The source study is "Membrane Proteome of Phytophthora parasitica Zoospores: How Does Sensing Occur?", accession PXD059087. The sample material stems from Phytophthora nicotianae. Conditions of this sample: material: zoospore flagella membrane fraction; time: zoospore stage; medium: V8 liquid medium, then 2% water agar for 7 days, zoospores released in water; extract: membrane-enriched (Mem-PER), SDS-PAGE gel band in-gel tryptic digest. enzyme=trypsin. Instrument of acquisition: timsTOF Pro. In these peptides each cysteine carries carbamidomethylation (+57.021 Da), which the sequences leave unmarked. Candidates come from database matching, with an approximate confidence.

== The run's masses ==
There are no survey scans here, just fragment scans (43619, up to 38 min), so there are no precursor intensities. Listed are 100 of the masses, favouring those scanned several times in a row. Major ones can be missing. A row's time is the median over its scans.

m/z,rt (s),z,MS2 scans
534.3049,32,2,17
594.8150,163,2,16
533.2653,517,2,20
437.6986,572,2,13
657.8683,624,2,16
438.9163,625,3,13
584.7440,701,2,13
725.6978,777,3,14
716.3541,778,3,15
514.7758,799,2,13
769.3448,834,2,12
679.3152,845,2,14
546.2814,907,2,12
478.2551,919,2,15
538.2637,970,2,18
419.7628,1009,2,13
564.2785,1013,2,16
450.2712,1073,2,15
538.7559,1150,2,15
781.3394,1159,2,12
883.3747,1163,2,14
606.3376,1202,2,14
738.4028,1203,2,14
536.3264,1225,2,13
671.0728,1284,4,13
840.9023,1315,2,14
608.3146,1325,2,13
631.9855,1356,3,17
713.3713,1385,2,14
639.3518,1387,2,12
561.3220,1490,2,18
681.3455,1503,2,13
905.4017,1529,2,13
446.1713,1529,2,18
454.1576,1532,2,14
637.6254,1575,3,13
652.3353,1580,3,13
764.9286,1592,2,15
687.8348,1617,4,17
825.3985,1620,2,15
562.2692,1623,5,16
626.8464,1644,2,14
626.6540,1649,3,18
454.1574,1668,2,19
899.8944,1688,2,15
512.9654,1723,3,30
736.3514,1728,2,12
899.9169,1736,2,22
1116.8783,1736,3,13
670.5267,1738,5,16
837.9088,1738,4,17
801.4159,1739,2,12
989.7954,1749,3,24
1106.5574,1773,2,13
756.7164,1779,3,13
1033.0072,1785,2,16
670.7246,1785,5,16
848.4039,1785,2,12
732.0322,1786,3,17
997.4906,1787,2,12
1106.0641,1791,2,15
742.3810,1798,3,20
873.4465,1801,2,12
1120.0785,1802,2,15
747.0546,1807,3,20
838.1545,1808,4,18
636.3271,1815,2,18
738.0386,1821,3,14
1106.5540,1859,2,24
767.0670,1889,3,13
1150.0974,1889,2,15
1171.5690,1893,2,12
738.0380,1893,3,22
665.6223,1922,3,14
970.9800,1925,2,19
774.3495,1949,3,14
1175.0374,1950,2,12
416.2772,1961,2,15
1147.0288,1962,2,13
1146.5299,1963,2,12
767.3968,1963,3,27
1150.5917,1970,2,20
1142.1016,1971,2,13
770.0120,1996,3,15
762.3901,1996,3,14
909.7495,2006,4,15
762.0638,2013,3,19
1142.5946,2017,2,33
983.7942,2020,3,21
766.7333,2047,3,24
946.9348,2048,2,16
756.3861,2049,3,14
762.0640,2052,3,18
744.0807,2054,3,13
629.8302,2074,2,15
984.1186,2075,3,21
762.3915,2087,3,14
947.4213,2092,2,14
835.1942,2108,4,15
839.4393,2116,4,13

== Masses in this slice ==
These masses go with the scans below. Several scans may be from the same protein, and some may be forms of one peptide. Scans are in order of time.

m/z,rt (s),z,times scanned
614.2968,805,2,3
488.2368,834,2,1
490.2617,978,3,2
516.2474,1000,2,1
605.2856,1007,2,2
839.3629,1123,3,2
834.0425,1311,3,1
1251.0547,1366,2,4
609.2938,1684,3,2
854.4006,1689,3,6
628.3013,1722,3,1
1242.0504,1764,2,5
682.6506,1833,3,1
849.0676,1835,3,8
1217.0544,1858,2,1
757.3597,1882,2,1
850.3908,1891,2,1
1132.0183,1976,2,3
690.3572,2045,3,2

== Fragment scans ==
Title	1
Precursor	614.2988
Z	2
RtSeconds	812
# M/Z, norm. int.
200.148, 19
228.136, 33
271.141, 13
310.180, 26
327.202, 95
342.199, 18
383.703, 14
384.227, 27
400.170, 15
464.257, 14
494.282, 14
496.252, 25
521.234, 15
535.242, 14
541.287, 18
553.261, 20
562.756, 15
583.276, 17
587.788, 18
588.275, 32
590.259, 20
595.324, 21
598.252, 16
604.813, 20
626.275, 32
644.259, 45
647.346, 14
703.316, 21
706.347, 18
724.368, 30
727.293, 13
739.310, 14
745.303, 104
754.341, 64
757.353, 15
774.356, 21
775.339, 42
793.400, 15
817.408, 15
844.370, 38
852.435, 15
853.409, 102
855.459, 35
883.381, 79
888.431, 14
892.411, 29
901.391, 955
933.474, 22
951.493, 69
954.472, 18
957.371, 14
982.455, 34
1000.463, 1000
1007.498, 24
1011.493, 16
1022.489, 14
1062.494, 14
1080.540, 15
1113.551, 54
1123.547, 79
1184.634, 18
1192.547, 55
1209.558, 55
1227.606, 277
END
Ranking: {"NLVGVTHTEEE": 0.99}
Fragment matches:
b2 228.136
b3-NH3 310.180
b3 327.202
b4 384.227
y5 644.259
y6-H2O 727.293
y6 745.303
y7 844.370
y8-H2O 883.381
y8 901.391
b9-H2O 933.474
b9 951.493
y9-H2O 982.455
y9 1000.463
b10 1080.540
y10 1113.551

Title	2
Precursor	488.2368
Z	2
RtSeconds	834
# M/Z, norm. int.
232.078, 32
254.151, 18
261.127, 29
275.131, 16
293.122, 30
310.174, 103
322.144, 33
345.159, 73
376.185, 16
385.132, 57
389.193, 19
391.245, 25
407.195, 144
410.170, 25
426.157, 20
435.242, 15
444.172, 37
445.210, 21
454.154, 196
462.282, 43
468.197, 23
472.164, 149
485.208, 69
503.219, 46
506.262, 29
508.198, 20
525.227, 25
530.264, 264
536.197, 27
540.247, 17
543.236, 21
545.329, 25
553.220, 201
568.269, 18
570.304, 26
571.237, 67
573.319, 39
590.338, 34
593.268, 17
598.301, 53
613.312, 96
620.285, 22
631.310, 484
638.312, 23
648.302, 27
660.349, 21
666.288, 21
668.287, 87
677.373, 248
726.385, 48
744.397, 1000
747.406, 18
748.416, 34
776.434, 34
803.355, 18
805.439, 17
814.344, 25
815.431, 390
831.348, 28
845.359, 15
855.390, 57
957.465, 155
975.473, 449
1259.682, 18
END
Ranking: {"CALTGYYK": 0.99}
Fragment matches:
b2 232.078
y2 310.174
b3 345.159
b5-H2O 485.208
b5 503.219
y4 530.264
y5 631.310
b6 666.288
y6-H2O 726.385
y6 744.397
y7 815.431

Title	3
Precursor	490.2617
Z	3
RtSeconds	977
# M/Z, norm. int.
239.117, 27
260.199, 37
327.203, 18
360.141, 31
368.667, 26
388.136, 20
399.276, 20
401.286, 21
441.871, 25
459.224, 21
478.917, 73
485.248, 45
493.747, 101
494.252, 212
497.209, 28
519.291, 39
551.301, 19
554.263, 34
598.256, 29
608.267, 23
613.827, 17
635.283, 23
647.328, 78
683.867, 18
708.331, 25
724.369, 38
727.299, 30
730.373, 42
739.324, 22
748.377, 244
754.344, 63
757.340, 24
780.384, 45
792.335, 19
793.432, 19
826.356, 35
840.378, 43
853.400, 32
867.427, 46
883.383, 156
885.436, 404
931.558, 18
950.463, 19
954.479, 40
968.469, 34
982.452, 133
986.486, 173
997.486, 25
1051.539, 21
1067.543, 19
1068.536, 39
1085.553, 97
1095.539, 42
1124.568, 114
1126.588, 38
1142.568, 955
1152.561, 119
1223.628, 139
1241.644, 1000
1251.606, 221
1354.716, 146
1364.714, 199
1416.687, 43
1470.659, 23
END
Relative to scan 1, this peptide measures about 241.18 Da heavier. The peaks in common include scan 1's b3. Shifted by that mass: scan 1's y5 to 885.436 (y7 here), y6 to 986.486 (y8 here), y7 to 1085.553 (y9 here), y8 to 1142.568 (y10 here), y9 to 1241.644 (y11 here).
Ranking: {"NLVGVTHTEEELK": 0.99}
Fragment matches:
internal TH 239.117
y2 260.199
b3 327.203
internal TEE 360.141
internal EEE 388.136
y8++ 493.747
y5 647.328
y6-H2O 730.373
y6 748.377
y7-H2O 867.427
y7 885.436
y8-H2O 968.469
y8 986.486
y9-H2O 1067.543
y9-NH3 1068.536
y9 1085.553
y10-H2O 1124.568
y10 1142.568
y11-H2O 1223.628
y11 1241.644
y12 1354.716

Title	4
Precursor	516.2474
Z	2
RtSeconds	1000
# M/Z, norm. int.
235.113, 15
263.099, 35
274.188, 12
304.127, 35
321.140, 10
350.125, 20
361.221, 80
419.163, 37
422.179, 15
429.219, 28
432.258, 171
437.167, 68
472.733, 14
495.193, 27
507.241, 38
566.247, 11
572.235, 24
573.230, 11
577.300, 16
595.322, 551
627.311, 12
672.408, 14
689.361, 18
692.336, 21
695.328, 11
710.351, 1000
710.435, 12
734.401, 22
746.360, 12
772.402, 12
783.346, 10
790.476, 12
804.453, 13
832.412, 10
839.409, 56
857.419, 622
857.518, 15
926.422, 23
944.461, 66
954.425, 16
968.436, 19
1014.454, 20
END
Ranking: {"SSFDYASVR": 0.99}
Fragment matches:
y2 274.188
b3-H2O 304.127
y3 361.221
b4-H2O 419.163
y7++ 429.219
y4 432.258
b4 437.167
y8++ 472.733
p-H2O++ 507.241
y5 595.322
y6-H2O 692.336
y6 710.351
y7-H2O 839.409
y7 857.419
y8 944.461

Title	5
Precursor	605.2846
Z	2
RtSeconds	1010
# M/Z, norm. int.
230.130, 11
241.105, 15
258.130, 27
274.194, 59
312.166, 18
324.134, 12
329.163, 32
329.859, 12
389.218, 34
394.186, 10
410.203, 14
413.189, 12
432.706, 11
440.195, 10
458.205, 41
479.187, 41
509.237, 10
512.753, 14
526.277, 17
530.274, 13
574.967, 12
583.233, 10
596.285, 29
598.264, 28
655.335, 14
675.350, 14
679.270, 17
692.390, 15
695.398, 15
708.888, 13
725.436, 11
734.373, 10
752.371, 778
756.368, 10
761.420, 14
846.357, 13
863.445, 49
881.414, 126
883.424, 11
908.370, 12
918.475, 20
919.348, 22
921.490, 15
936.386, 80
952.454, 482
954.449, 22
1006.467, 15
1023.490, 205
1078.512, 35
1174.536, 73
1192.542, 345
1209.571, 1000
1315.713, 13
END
Ranking: {"WAAEPEHDVR": 0.99}
Fragment matches:
a2 230.130
b3 329.163
y3 389.218
b4-H2O 440.195
b4 458.205
internal PEHD 479.187
y4 526.277
p-H2O++ 596.285
y6 752.371
y7 881.414
b8 936.386
y8 952.454
y9-NH3 1006.467
y9 1023.490
p 1209.571

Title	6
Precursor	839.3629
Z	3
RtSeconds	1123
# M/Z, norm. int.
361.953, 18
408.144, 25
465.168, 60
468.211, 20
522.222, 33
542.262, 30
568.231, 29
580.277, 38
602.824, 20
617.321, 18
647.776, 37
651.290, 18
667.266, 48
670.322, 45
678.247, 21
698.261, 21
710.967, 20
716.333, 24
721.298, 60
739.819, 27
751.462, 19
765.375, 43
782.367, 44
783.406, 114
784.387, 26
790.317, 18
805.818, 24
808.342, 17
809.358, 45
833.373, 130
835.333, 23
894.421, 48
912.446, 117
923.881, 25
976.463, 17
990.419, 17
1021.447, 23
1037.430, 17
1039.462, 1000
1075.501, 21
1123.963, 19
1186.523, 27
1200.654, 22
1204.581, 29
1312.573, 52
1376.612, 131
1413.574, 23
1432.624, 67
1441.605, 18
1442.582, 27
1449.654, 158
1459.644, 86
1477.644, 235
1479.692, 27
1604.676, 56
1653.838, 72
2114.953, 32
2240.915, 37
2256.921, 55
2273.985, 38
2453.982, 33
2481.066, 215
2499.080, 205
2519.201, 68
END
Ranking: {"QLQDGQIEYEDGTPCTTSQM[+15.9949]AK": 0.90}
Fragment matches:
internal YED 408.144
internal YEDG 465.168
b4-NH3 468.211
b5 542.262
y5 580.277
y12-H2O++ 647.776
b6 670.322
y13++ 721.298
b7-H2O 765.375
y7 782.367
b7 783.406
p-H2O+++ 833.373
b8-H2O 894.421
b8 912.446
y16++ 923.881
y9-H2O 1021.447
y9 1039.462
b9 1075.501
b10-H2O 1186.523
y12 1312.573
b12 1376.612
y13 1441.605
a13 1449.654
b13-H2O 1459.644
b13 1477.644
y14 1604.676
y20-H2O 2256.921

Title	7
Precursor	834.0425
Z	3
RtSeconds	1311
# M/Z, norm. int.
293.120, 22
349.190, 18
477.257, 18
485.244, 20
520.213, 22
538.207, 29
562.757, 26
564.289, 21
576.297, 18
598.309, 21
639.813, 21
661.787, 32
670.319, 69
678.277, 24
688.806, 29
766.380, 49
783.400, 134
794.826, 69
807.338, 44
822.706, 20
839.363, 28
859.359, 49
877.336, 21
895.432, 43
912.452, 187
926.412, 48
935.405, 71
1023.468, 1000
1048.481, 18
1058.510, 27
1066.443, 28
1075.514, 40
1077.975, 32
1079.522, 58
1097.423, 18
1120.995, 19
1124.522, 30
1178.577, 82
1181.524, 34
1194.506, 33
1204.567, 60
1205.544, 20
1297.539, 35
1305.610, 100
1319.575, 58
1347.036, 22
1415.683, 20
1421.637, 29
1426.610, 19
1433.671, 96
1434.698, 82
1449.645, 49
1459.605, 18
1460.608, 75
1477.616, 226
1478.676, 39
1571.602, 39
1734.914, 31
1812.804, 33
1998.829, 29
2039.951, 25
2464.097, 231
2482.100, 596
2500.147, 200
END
Relative to scan 6, this peptide measures about 15.96 Da lighter. Shared peaks include that scan's b6, b7, b8, b9 and b13.
Ranking: {"QLQDGQIEYEDGTPCTTSQMAK": 0.99}
Fragment matches:
y3 349.190
y4 477.257
b4 485.244
y10++ 562.757
y5 564.289
b6 670.319
y7 766.380
b7 783.400
y14++ 794.826
y15++ 859.359
b8-NH3 895.432
b8 912.452
y8 926.412
y9 1023.468
b9 1075.514
y20-H2O++ 1120.995
y10 1124.522
y11 1181.524
b10 1204.567
b11 1319.575
b13-H2O 1459.605
b13-NH3 1460.608
b13 1477.616
y16-H2O 1812.804
y18-NH3 1998.829

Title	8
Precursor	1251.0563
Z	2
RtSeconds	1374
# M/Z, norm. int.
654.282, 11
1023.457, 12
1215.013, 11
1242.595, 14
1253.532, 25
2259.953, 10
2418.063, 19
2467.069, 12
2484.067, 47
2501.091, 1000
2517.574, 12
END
Ranking: {"QLQDGQIEYEDGTPCTTSQMAK isolated at M+1": 0.40, "QLQ[+0.9840]DGQIEYEDGTPCTTSQMAK": 0.10, "QLQDGQ[+0.9840]IEYEDGTPCTTSQMAK": 0.05, "other": 0.45}
Fragment matches (first sequence):
y9 1023.457

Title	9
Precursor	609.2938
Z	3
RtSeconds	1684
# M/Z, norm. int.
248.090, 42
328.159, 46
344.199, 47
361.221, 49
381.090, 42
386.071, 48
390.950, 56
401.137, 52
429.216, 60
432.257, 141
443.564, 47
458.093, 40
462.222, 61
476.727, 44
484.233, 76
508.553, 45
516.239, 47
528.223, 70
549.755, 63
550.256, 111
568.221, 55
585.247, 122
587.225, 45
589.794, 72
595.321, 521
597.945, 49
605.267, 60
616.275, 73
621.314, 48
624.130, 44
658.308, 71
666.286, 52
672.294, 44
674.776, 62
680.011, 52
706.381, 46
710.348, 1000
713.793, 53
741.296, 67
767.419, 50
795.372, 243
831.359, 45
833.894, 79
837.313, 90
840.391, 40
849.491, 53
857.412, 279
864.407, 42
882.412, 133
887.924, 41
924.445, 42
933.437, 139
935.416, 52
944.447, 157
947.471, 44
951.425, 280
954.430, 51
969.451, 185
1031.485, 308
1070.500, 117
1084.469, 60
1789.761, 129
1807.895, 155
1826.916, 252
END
Compared with scan 4, the neutral mass is about 794.38 Da heavier. Recurring here: that scan's y3, y4, y5, y6, y7, y7++ and y8.
Ranking: {"FDHQGPLSSFDYASVR": 0.99}
Fragment matches:
y3-NH3 344.199
y3 361.221
y7++ 429.216
y4 432.257
y9++ 516.239
b4 528.223
b10-H2O++ 549.755
b10-NH3++ 550.256
b5-NH3 568.221
b5 585.247
y5 595.321
b11++ 616.275
y11++ 621.314
y6 710.348
b7 795.372
y7-NH3 840.391
y7 857.412
b8-H2O 864.407
b8 882.412
y8 944.447
b9-H2O 951.425
b9 969.451
y9 1031.485

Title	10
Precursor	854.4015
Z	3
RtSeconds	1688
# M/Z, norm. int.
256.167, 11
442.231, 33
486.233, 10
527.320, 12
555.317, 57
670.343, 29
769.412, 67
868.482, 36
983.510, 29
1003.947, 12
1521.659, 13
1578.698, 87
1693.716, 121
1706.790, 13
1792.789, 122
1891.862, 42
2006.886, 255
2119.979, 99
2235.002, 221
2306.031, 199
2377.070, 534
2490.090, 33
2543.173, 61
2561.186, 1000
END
Ranking: {"AIAADIDVVDGPNDEGEM[+15.9949]FERPGK": 0.90}
Fragment matches:
b3 256.167
b5 442.231
a6 527.320
b6 555.317
b7 670.343
b8 769.412
b9 868.482
b10 983.510
y18++ 1003.947
y13 1521.659
y14 1578.698
y15 1693.716
y16 1792.789
y17 1891.862
y18 2006.886
y19 2119.979
y20 2235.002
y21 2306.031
y22 2377.070
p 2561.186

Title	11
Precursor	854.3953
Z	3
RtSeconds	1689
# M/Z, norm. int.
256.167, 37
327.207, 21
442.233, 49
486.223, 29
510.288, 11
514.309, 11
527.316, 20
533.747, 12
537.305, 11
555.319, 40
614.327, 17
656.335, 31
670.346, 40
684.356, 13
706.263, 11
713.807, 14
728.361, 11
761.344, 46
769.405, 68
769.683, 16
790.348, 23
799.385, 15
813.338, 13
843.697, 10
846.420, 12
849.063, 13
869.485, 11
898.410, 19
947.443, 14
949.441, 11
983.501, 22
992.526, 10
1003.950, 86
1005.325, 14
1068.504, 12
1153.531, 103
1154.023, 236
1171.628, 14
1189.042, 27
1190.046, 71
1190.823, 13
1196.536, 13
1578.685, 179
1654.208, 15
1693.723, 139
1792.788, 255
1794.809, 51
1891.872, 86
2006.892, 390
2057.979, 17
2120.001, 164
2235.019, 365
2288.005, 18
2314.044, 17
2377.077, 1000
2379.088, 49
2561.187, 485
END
Same precursor as scan 10 and at about the same time. Shared peaks include that scan's y15, y16, y17, y18, y18++, y19, y20 and y22.
Ranking: {"AIAADIDVVDGPNDEGEM[+15.9949]FERPGK": 0.90}
Fragment matches:
b3 256.167
b4 327.207
b5 442.233
y9++ 533.747
b6-H2O 537.305
b6 555.319
b7 670.346
y13++ 761.344
b8 769.405
b10 983.501
y18++ 1003.950
y21++ 1153.531
y21++ 13C 1154.023
y22++ 1189.042
y14 1578.685
y15 1693.723
y16 1792.788
y17 1891.872
y18 2006.892
y19 2120.001
y20 2235.019
y21-H2O 2288.005
y22 2377.077
p 2561.187

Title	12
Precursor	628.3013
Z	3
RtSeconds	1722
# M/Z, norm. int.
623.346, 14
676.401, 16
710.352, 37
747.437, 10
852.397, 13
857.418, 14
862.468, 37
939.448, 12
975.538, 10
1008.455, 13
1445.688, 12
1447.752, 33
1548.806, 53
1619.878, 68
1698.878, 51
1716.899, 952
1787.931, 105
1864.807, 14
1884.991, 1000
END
Compared with scan 9, this peptide measures about 57.02 Da heavier. The peaks in common include that scan's y6 and y7. Shifted by that mass: that scan's b7 to 852.397 (b8 here), b8 to 939.448 (b9 here).
Ranking: {"GFDHQGPLSSFDYASVR": 0.90}
Fragment matches:
y6 710.352
b8 852.397
y7 857.418
b9 939.448
b10-H2O 1008.455

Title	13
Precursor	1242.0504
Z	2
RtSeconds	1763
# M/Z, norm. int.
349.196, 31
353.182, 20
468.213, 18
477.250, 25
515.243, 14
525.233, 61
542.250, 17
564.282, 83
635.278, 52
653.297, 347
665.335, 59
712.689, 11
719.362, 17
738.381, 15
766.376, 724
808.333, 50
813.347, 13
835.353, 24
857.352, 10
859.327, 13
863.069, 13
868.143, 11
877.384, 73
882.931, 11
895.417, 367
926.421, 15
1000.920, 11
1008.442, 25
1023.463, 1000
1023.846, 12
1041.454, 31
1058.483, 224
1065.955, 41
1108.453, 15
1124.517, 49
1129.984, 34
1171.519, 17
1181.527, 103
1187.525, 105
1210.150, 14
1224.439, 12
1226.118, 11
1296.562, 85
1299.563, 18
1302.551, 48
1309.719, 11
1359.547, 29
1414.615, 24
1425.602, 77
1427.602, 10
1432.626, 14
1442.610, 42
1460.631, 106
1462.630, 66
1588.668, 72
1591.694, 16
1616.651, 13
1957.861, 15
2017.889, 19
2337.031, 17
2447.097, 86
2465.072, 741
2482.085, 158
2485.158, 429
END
Relative to scan 7, the neutral mass is about 17.02 Da lighter. Shared peaks include scan 7's y3, y4, y5, y8, y9, y10 and y11. Shifted by that mass: scan 7's b4 to 468.213, b6 to 653.297, b7 to 766.376, b8 to 895.417, b9 to 1058.483.
Ranking: {"[-17.0265]-QLQDGQIEYEDGTPCTTSQMAK": 0.98}
Fragment matches:
y3 349.196
b3 353.182
b4 468.213
y4 477.250
b5 525.233
y5 564.282
b6-H2O 635.278
b6 653.297
y6 665.335
a7 738.381
b7 766.376
b8 895.417
y8 926.421
y18++ 1008.442
y9 1023.463
b9-NH3 1041.454
b9 1058.483
y19++ 1065.955
y10 1124.517
y20++ 1129.984
y11 1181.527
b10 1187.525
y12 1296.562
b11 1302.551
y13 1425.602
a13 1432.626
b13-H2O 1442.610
b13 1460.631
y14 1588.668

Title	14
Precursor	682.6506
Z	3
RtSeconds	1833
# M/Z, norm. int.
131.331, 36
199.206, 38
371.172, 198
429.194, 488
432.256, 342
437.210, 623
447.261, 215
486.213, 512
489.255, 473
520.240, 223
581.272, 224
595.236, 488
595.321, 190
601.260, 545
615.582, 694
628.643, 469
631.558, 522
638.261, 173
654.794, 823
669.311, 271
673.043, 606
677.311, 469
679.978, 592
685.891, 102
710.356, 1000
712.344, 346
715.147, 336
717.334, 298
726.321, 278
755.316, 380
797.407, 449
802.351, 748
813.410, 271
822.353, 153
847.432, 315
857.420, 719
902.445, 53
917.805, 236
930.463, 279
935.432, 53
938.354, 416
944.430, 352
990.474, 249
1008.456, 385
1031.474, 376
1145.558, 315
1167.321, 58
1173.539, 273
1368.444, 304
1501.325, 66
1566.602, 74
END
Against scan 9, this peptide measures about 220.07 Da heavier. The peaks in common include that scan's y4, y5, y6, y7, y8 and y9. Shifted by that mass, divided by the ion's charge: that scan's b11++ to 726.321 (b13++ here).
Ranking: {"YGFDHQGPLSSFDYASVR": 0.90}
Fragment matches:
y4 432.256
y5 595.321
y6 710.356
b13++ 726.321
y7 857.420
y8 944.430
y9 1031.474

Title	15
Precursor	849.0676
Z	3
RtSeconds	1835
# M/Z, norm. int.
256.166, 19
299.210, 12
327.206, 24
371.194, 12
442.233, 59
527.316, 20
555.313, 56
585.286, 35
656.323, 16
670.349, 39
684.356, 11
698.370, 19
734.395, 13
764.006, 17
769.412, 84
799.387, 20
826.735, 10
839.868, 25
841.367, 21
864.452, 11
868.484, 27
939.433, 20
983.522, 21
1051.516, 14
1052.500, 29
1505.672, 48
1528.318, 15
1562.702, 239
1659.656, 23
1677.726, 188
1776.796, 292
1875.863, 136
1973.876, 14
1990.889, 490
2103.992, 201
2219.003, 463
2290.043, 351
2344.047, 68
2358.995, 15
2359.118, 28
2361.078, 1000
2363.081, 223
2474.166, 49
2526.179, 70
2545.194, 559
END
Against scan 11, this peptide measures about 15.98 Da lighter. Recurring here: scan 11's b3, b4, b5, b6, b7, b8 and b10. Moved by the same mass: scan 11's y14 to 1562.702, y15 to 1677.726, y16 to 1776.796, y17 to 1875.863, y18 to 1990.889.
Ranking: {"AIAADIDVVDGPNDEGEMFERPGK": 0.99}
Fragment matches:
b3 256.166
a4 299.210
b4 327.206
internal IAAD 371.194
b5 442.233
b6 555.313
b7 670.349
b8 769.412
y7 864.452
b9 868.484
b10 983.522
y19++ 1052.500
y13 1505.672
y14 1562.702
y15 1677.726
y16 1776.796
y17 1875.863
y18-NH3 1973.876
y18 1990.889
y19 2103.992
y20 2219.003
y21 2290.043
y22-NH3 2344.047
y22 2361.078
y23 2474.166
p 2545.194

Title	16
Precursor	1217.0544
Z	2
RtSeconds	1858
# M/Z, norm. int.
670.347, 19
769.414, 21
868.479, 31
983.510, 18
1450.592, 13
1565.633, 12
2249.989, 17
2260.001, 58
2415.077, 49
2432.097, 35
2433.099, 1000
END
Ranking: {"AIAADIDVVDGPNDEGEM[+15.9949]FERPG": 0.30, "AIAADIDVVDGPNDEGEMFERP[+15.9949]G": 0.30, "other": 0.40}
The fragments leave the site open.
Fragment matches (first sequence):
b7 670.347
b8 769.414
b9 868.479
b10 983.510
y13 1450.592
y14 1565.633
p 2433.099

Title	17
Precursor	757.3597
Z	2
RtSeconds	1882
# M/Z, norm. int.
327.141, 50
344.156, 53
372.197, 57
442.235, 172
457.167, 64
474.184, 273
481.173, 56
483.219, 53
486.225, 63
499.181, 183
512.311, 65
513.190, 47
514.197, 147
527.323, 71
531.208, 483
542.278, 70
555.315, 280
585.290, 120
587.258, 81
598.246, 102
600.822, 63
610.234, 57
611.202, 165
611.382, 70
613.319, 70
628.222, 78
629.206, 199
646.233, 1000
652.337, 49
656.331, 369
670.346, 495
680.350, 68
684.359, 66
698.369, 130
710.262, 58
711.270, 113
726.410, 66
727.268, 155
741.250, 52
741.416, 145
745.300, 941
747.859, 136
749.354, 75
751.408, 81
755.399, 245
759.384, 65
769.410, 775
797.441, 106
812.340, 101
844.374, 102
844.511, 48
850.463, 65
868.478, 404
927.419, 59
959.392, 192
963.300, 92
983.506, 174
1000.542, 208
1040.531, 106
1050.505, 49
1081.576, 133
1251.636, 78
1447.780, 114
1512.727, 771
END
Compared with scan 15, this peptide measures about 1031.48 Da lighter. The peaks in common include that scan's b5, b6, b7, b8, b9 and b10. Moved by the same mass: that scan's y13 to 474.184 (y4 here), y17 to 844.374 (y8 here), y18 to 959.392 (y9 here).
Ranking: {"AIAADIDVVDGPNDE": 0.99}
Fragment matches:
b5 442.235
y4 474.184
y5-H2O 513.190
a6 527.323
y5 531.208
b6 555.315
y6-H2O 628.222
y6-NH3 629.206
y6 646.233
b7-H2O 652.337
b7 670.346
a8 741.416
y7 745.300
b8-H2O 751.408
b8 769.410
y8 844.374
b9-H2O 850.463
b9 868.478
y9 959.392
b10 983.506
b11 1040.531
b13 1251.636

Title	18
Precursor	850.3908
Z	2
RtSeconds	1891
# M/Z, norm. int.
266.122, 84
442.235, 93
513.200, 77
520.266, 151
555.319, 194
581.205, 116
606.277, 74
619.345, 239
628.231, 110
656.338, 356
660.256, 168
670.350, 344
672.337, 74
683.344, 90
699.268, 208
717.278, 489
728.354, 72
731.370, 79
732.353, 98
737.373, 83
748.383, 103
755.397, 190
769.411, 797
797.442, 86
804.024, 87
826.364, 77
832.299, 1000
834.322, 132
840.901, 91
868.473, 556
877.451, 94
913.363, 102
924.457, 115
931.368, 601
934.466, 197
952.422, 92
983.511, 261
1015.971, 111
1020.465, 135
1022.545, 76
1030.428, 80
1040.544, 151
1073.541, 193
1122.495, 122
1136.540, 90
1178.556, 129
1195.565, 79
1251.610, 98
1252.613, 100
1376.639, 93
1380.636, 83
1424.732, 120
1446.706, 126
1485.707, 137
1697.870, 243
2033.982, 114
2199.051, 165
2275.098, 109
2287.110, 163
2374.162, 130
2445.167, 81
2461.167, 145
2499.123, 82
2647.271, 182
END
Relative to scan 17, this peptide measures about 186.06 Da heavier. The peaks in common include that scan's b5, b6, b7, b8, b9, b10, b11 and b13. Shifted by that mass: scan 17's y4 to 660.256 (y6 here), y5 to 717.278 (y7 here), y6 to 832.299 (y8 here), y7 to 931.368 (y9 here), y8 to 1030.428 (y10 here).
Ranking: {"AIAADIDVVDGPNDEGE": 0.99}
Fragment matches:
b5 442.235
internal PNDEG 513.200
b6 555.319
y6 660.256
b7 670.350
y7-H2O 699.268
y7 717.278
b8 769.411
y8 832.299
b9 868.473
y9-H2O 913.363
y9 931.368
b10 983.511
y10 1030.428
b11 1040.544
b13 1251.610
b13 13C 1252.613

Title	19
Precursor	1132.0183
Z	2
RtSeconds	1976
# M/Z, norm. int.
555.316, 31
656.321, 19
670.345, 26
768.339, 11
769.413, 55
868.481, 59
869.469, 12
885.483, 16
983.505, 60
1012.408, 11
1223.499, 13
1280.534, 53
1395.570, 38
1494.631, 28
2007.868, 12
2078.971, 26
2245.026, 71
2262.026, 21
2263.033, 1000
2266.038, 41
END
Compared with scan 15, the neutral mass is about 282.16 Da lighter. The peaks in common include scan 15's b6, b7, b8, b9 and b10. Moved by the same mass: that scan's y13 to 1223.499 (y10 here), y14 to 1280.534 (y11 here), y16 to 1494.631 (y13 here), y21 to 2007.868 (y18 here).
Ranking: {"AIAADIDVVDGPNDEGEMFER": 0.90}
Fragment matches:
b6 555.316
b7 670.345
y6 768.339
b8 769.413
b9 868.481
b10 983.505
y8 1012.408
y10 1223.499
y11 1280.534
y13 1494.631
y18 2007.868
p 2263.033

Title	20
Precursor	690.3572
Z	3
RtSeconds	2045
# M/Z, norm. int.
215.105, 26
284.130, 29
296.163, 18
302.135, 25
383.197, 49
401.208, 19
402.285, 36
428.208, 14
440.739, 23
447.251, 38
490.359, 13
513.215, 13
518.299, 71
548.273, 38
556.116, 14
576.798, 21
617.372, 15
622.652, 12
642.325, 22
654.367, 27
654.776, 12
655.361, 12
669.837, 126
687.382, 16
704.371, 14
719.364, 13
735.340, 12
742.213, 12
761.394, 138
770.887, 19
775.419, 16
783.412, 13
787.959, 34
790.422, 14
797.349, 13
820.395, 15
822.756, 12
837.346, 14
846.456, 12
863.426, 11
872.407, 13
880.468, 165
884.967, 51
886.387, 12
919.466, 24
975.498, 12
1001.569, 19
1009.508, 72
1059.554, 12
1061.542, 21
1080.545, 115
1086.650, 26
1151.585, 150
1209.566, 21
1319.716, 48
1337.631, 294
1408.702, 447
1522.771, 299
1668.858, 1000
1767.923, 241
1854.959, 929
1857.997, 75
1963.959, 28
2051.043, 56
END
Ranking: {"DVSVFLAWAAEPEHDVRK": 0.99}
Fragment matches:
b2 215.105
b3 302.135
b4-H2O 383.197
b4 401.208
y3 402.285
y7++ 440.739
b5 548.273
y5 654.367
y13++ 761.394
y6 783.412
y7 880.468
y16-NH3++ 919.466
y8 1009.508
y9 1080.545
y10 1151.585
y12 1408.702
y14 1668.858
y15 1767.923
y16 1854.959

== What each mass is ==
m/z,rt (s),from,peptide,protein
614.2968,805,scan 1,NLVGVTHTEEE,Cytochrome c1 (A0A0W8CW94)
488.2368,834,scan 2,CALTGYYK,Cytochrome c1 (A0A0W8CW94)
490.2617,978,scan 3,NLVGVTHTEEELK,Cytochrome c1 (A0A0W8CW94)
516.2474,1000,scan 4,SSFDYASVR,Cytochrome c1 (A0A0W8CW94)
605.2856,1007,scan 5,WAAEPEHDVR,Cytochrome c1 (A0A0W8CW94)
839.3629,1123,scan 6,QLQDGQIEYEDGTPCTTSQM[+15.9949]AK,Cytochrome c1 (A0A0W8CW94)
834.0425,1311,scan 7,QLQDGQIEYEDGTPCTTSQMAK,Cytochrome c1 (A0A0W8CW94)
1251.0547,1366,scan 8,QLQDGQIEYEDGTPCTTSQMAK isolated at M+1 (only a guess),"Cytochrome c1 (A0A0W8CW94), if the peptide is right"
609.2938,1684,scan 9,FDHQGPLSSFDYASVR,Cytochrome c1 (A0A0W8CW94)
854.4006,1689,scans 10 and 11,AIAADIDVVDGPNDEGEM[+15.9949]FERPGK,Cytochrome c1 (A0A0W8CW94)
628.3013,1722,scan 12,GFDHQGPLSSFDYASVR,Cytochrome c1 (A0A0W8CW94)
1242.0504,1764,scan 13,[-17.0265]-QLQDGQIEYEDGTPCTTSQMAK,Cytochrome c1 (A0A0W8CW94)
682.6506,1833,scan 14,YGFDHQGPLSSFDYASVR,Cytochrome c1 (A0A0W8CW94)
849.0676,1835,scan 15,AIAADIDVVDGPNDEGEMFERPGK,Cytochrome c1 (A0A0W8CW94)
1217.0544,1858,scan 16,AIAADIDVVDGPNDEGEM[+15.9949]FERPG (only a guess),"Cytochrome c1 (A0A0W8CW94), if the peptide is right"
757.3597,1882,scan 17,AIAADIDVVDGPNDE,Cytochrome c1 (A0A0W8CW94)
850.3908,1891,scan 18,AIAADIDVVDGPNDEGE,Cytochrome c1 (A0A0W8CW94)
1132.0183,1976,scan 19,AIAADIDVVDGPNDEGEMFER,Cytochrome c1 (A0A0W8CW94)
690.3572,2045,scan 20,DVSVFLAWAAEPEHDVRK,Cytochrome c1 (A0A0W8CW94)

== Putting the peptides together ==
- Scans 1, 2, 3, 4, 5, 6, 7, 9, 10, 11, 12, 13, 14, 15, 17, 18, 19 and 20: 14 peptides of Cytochrome c1 (AM587_10009228, A0A0W8CW94). These scans cover residues 68-85, 108-144, 221-260 and 274-281 of its 297 residues. Scans 8 and 16 may belong here too.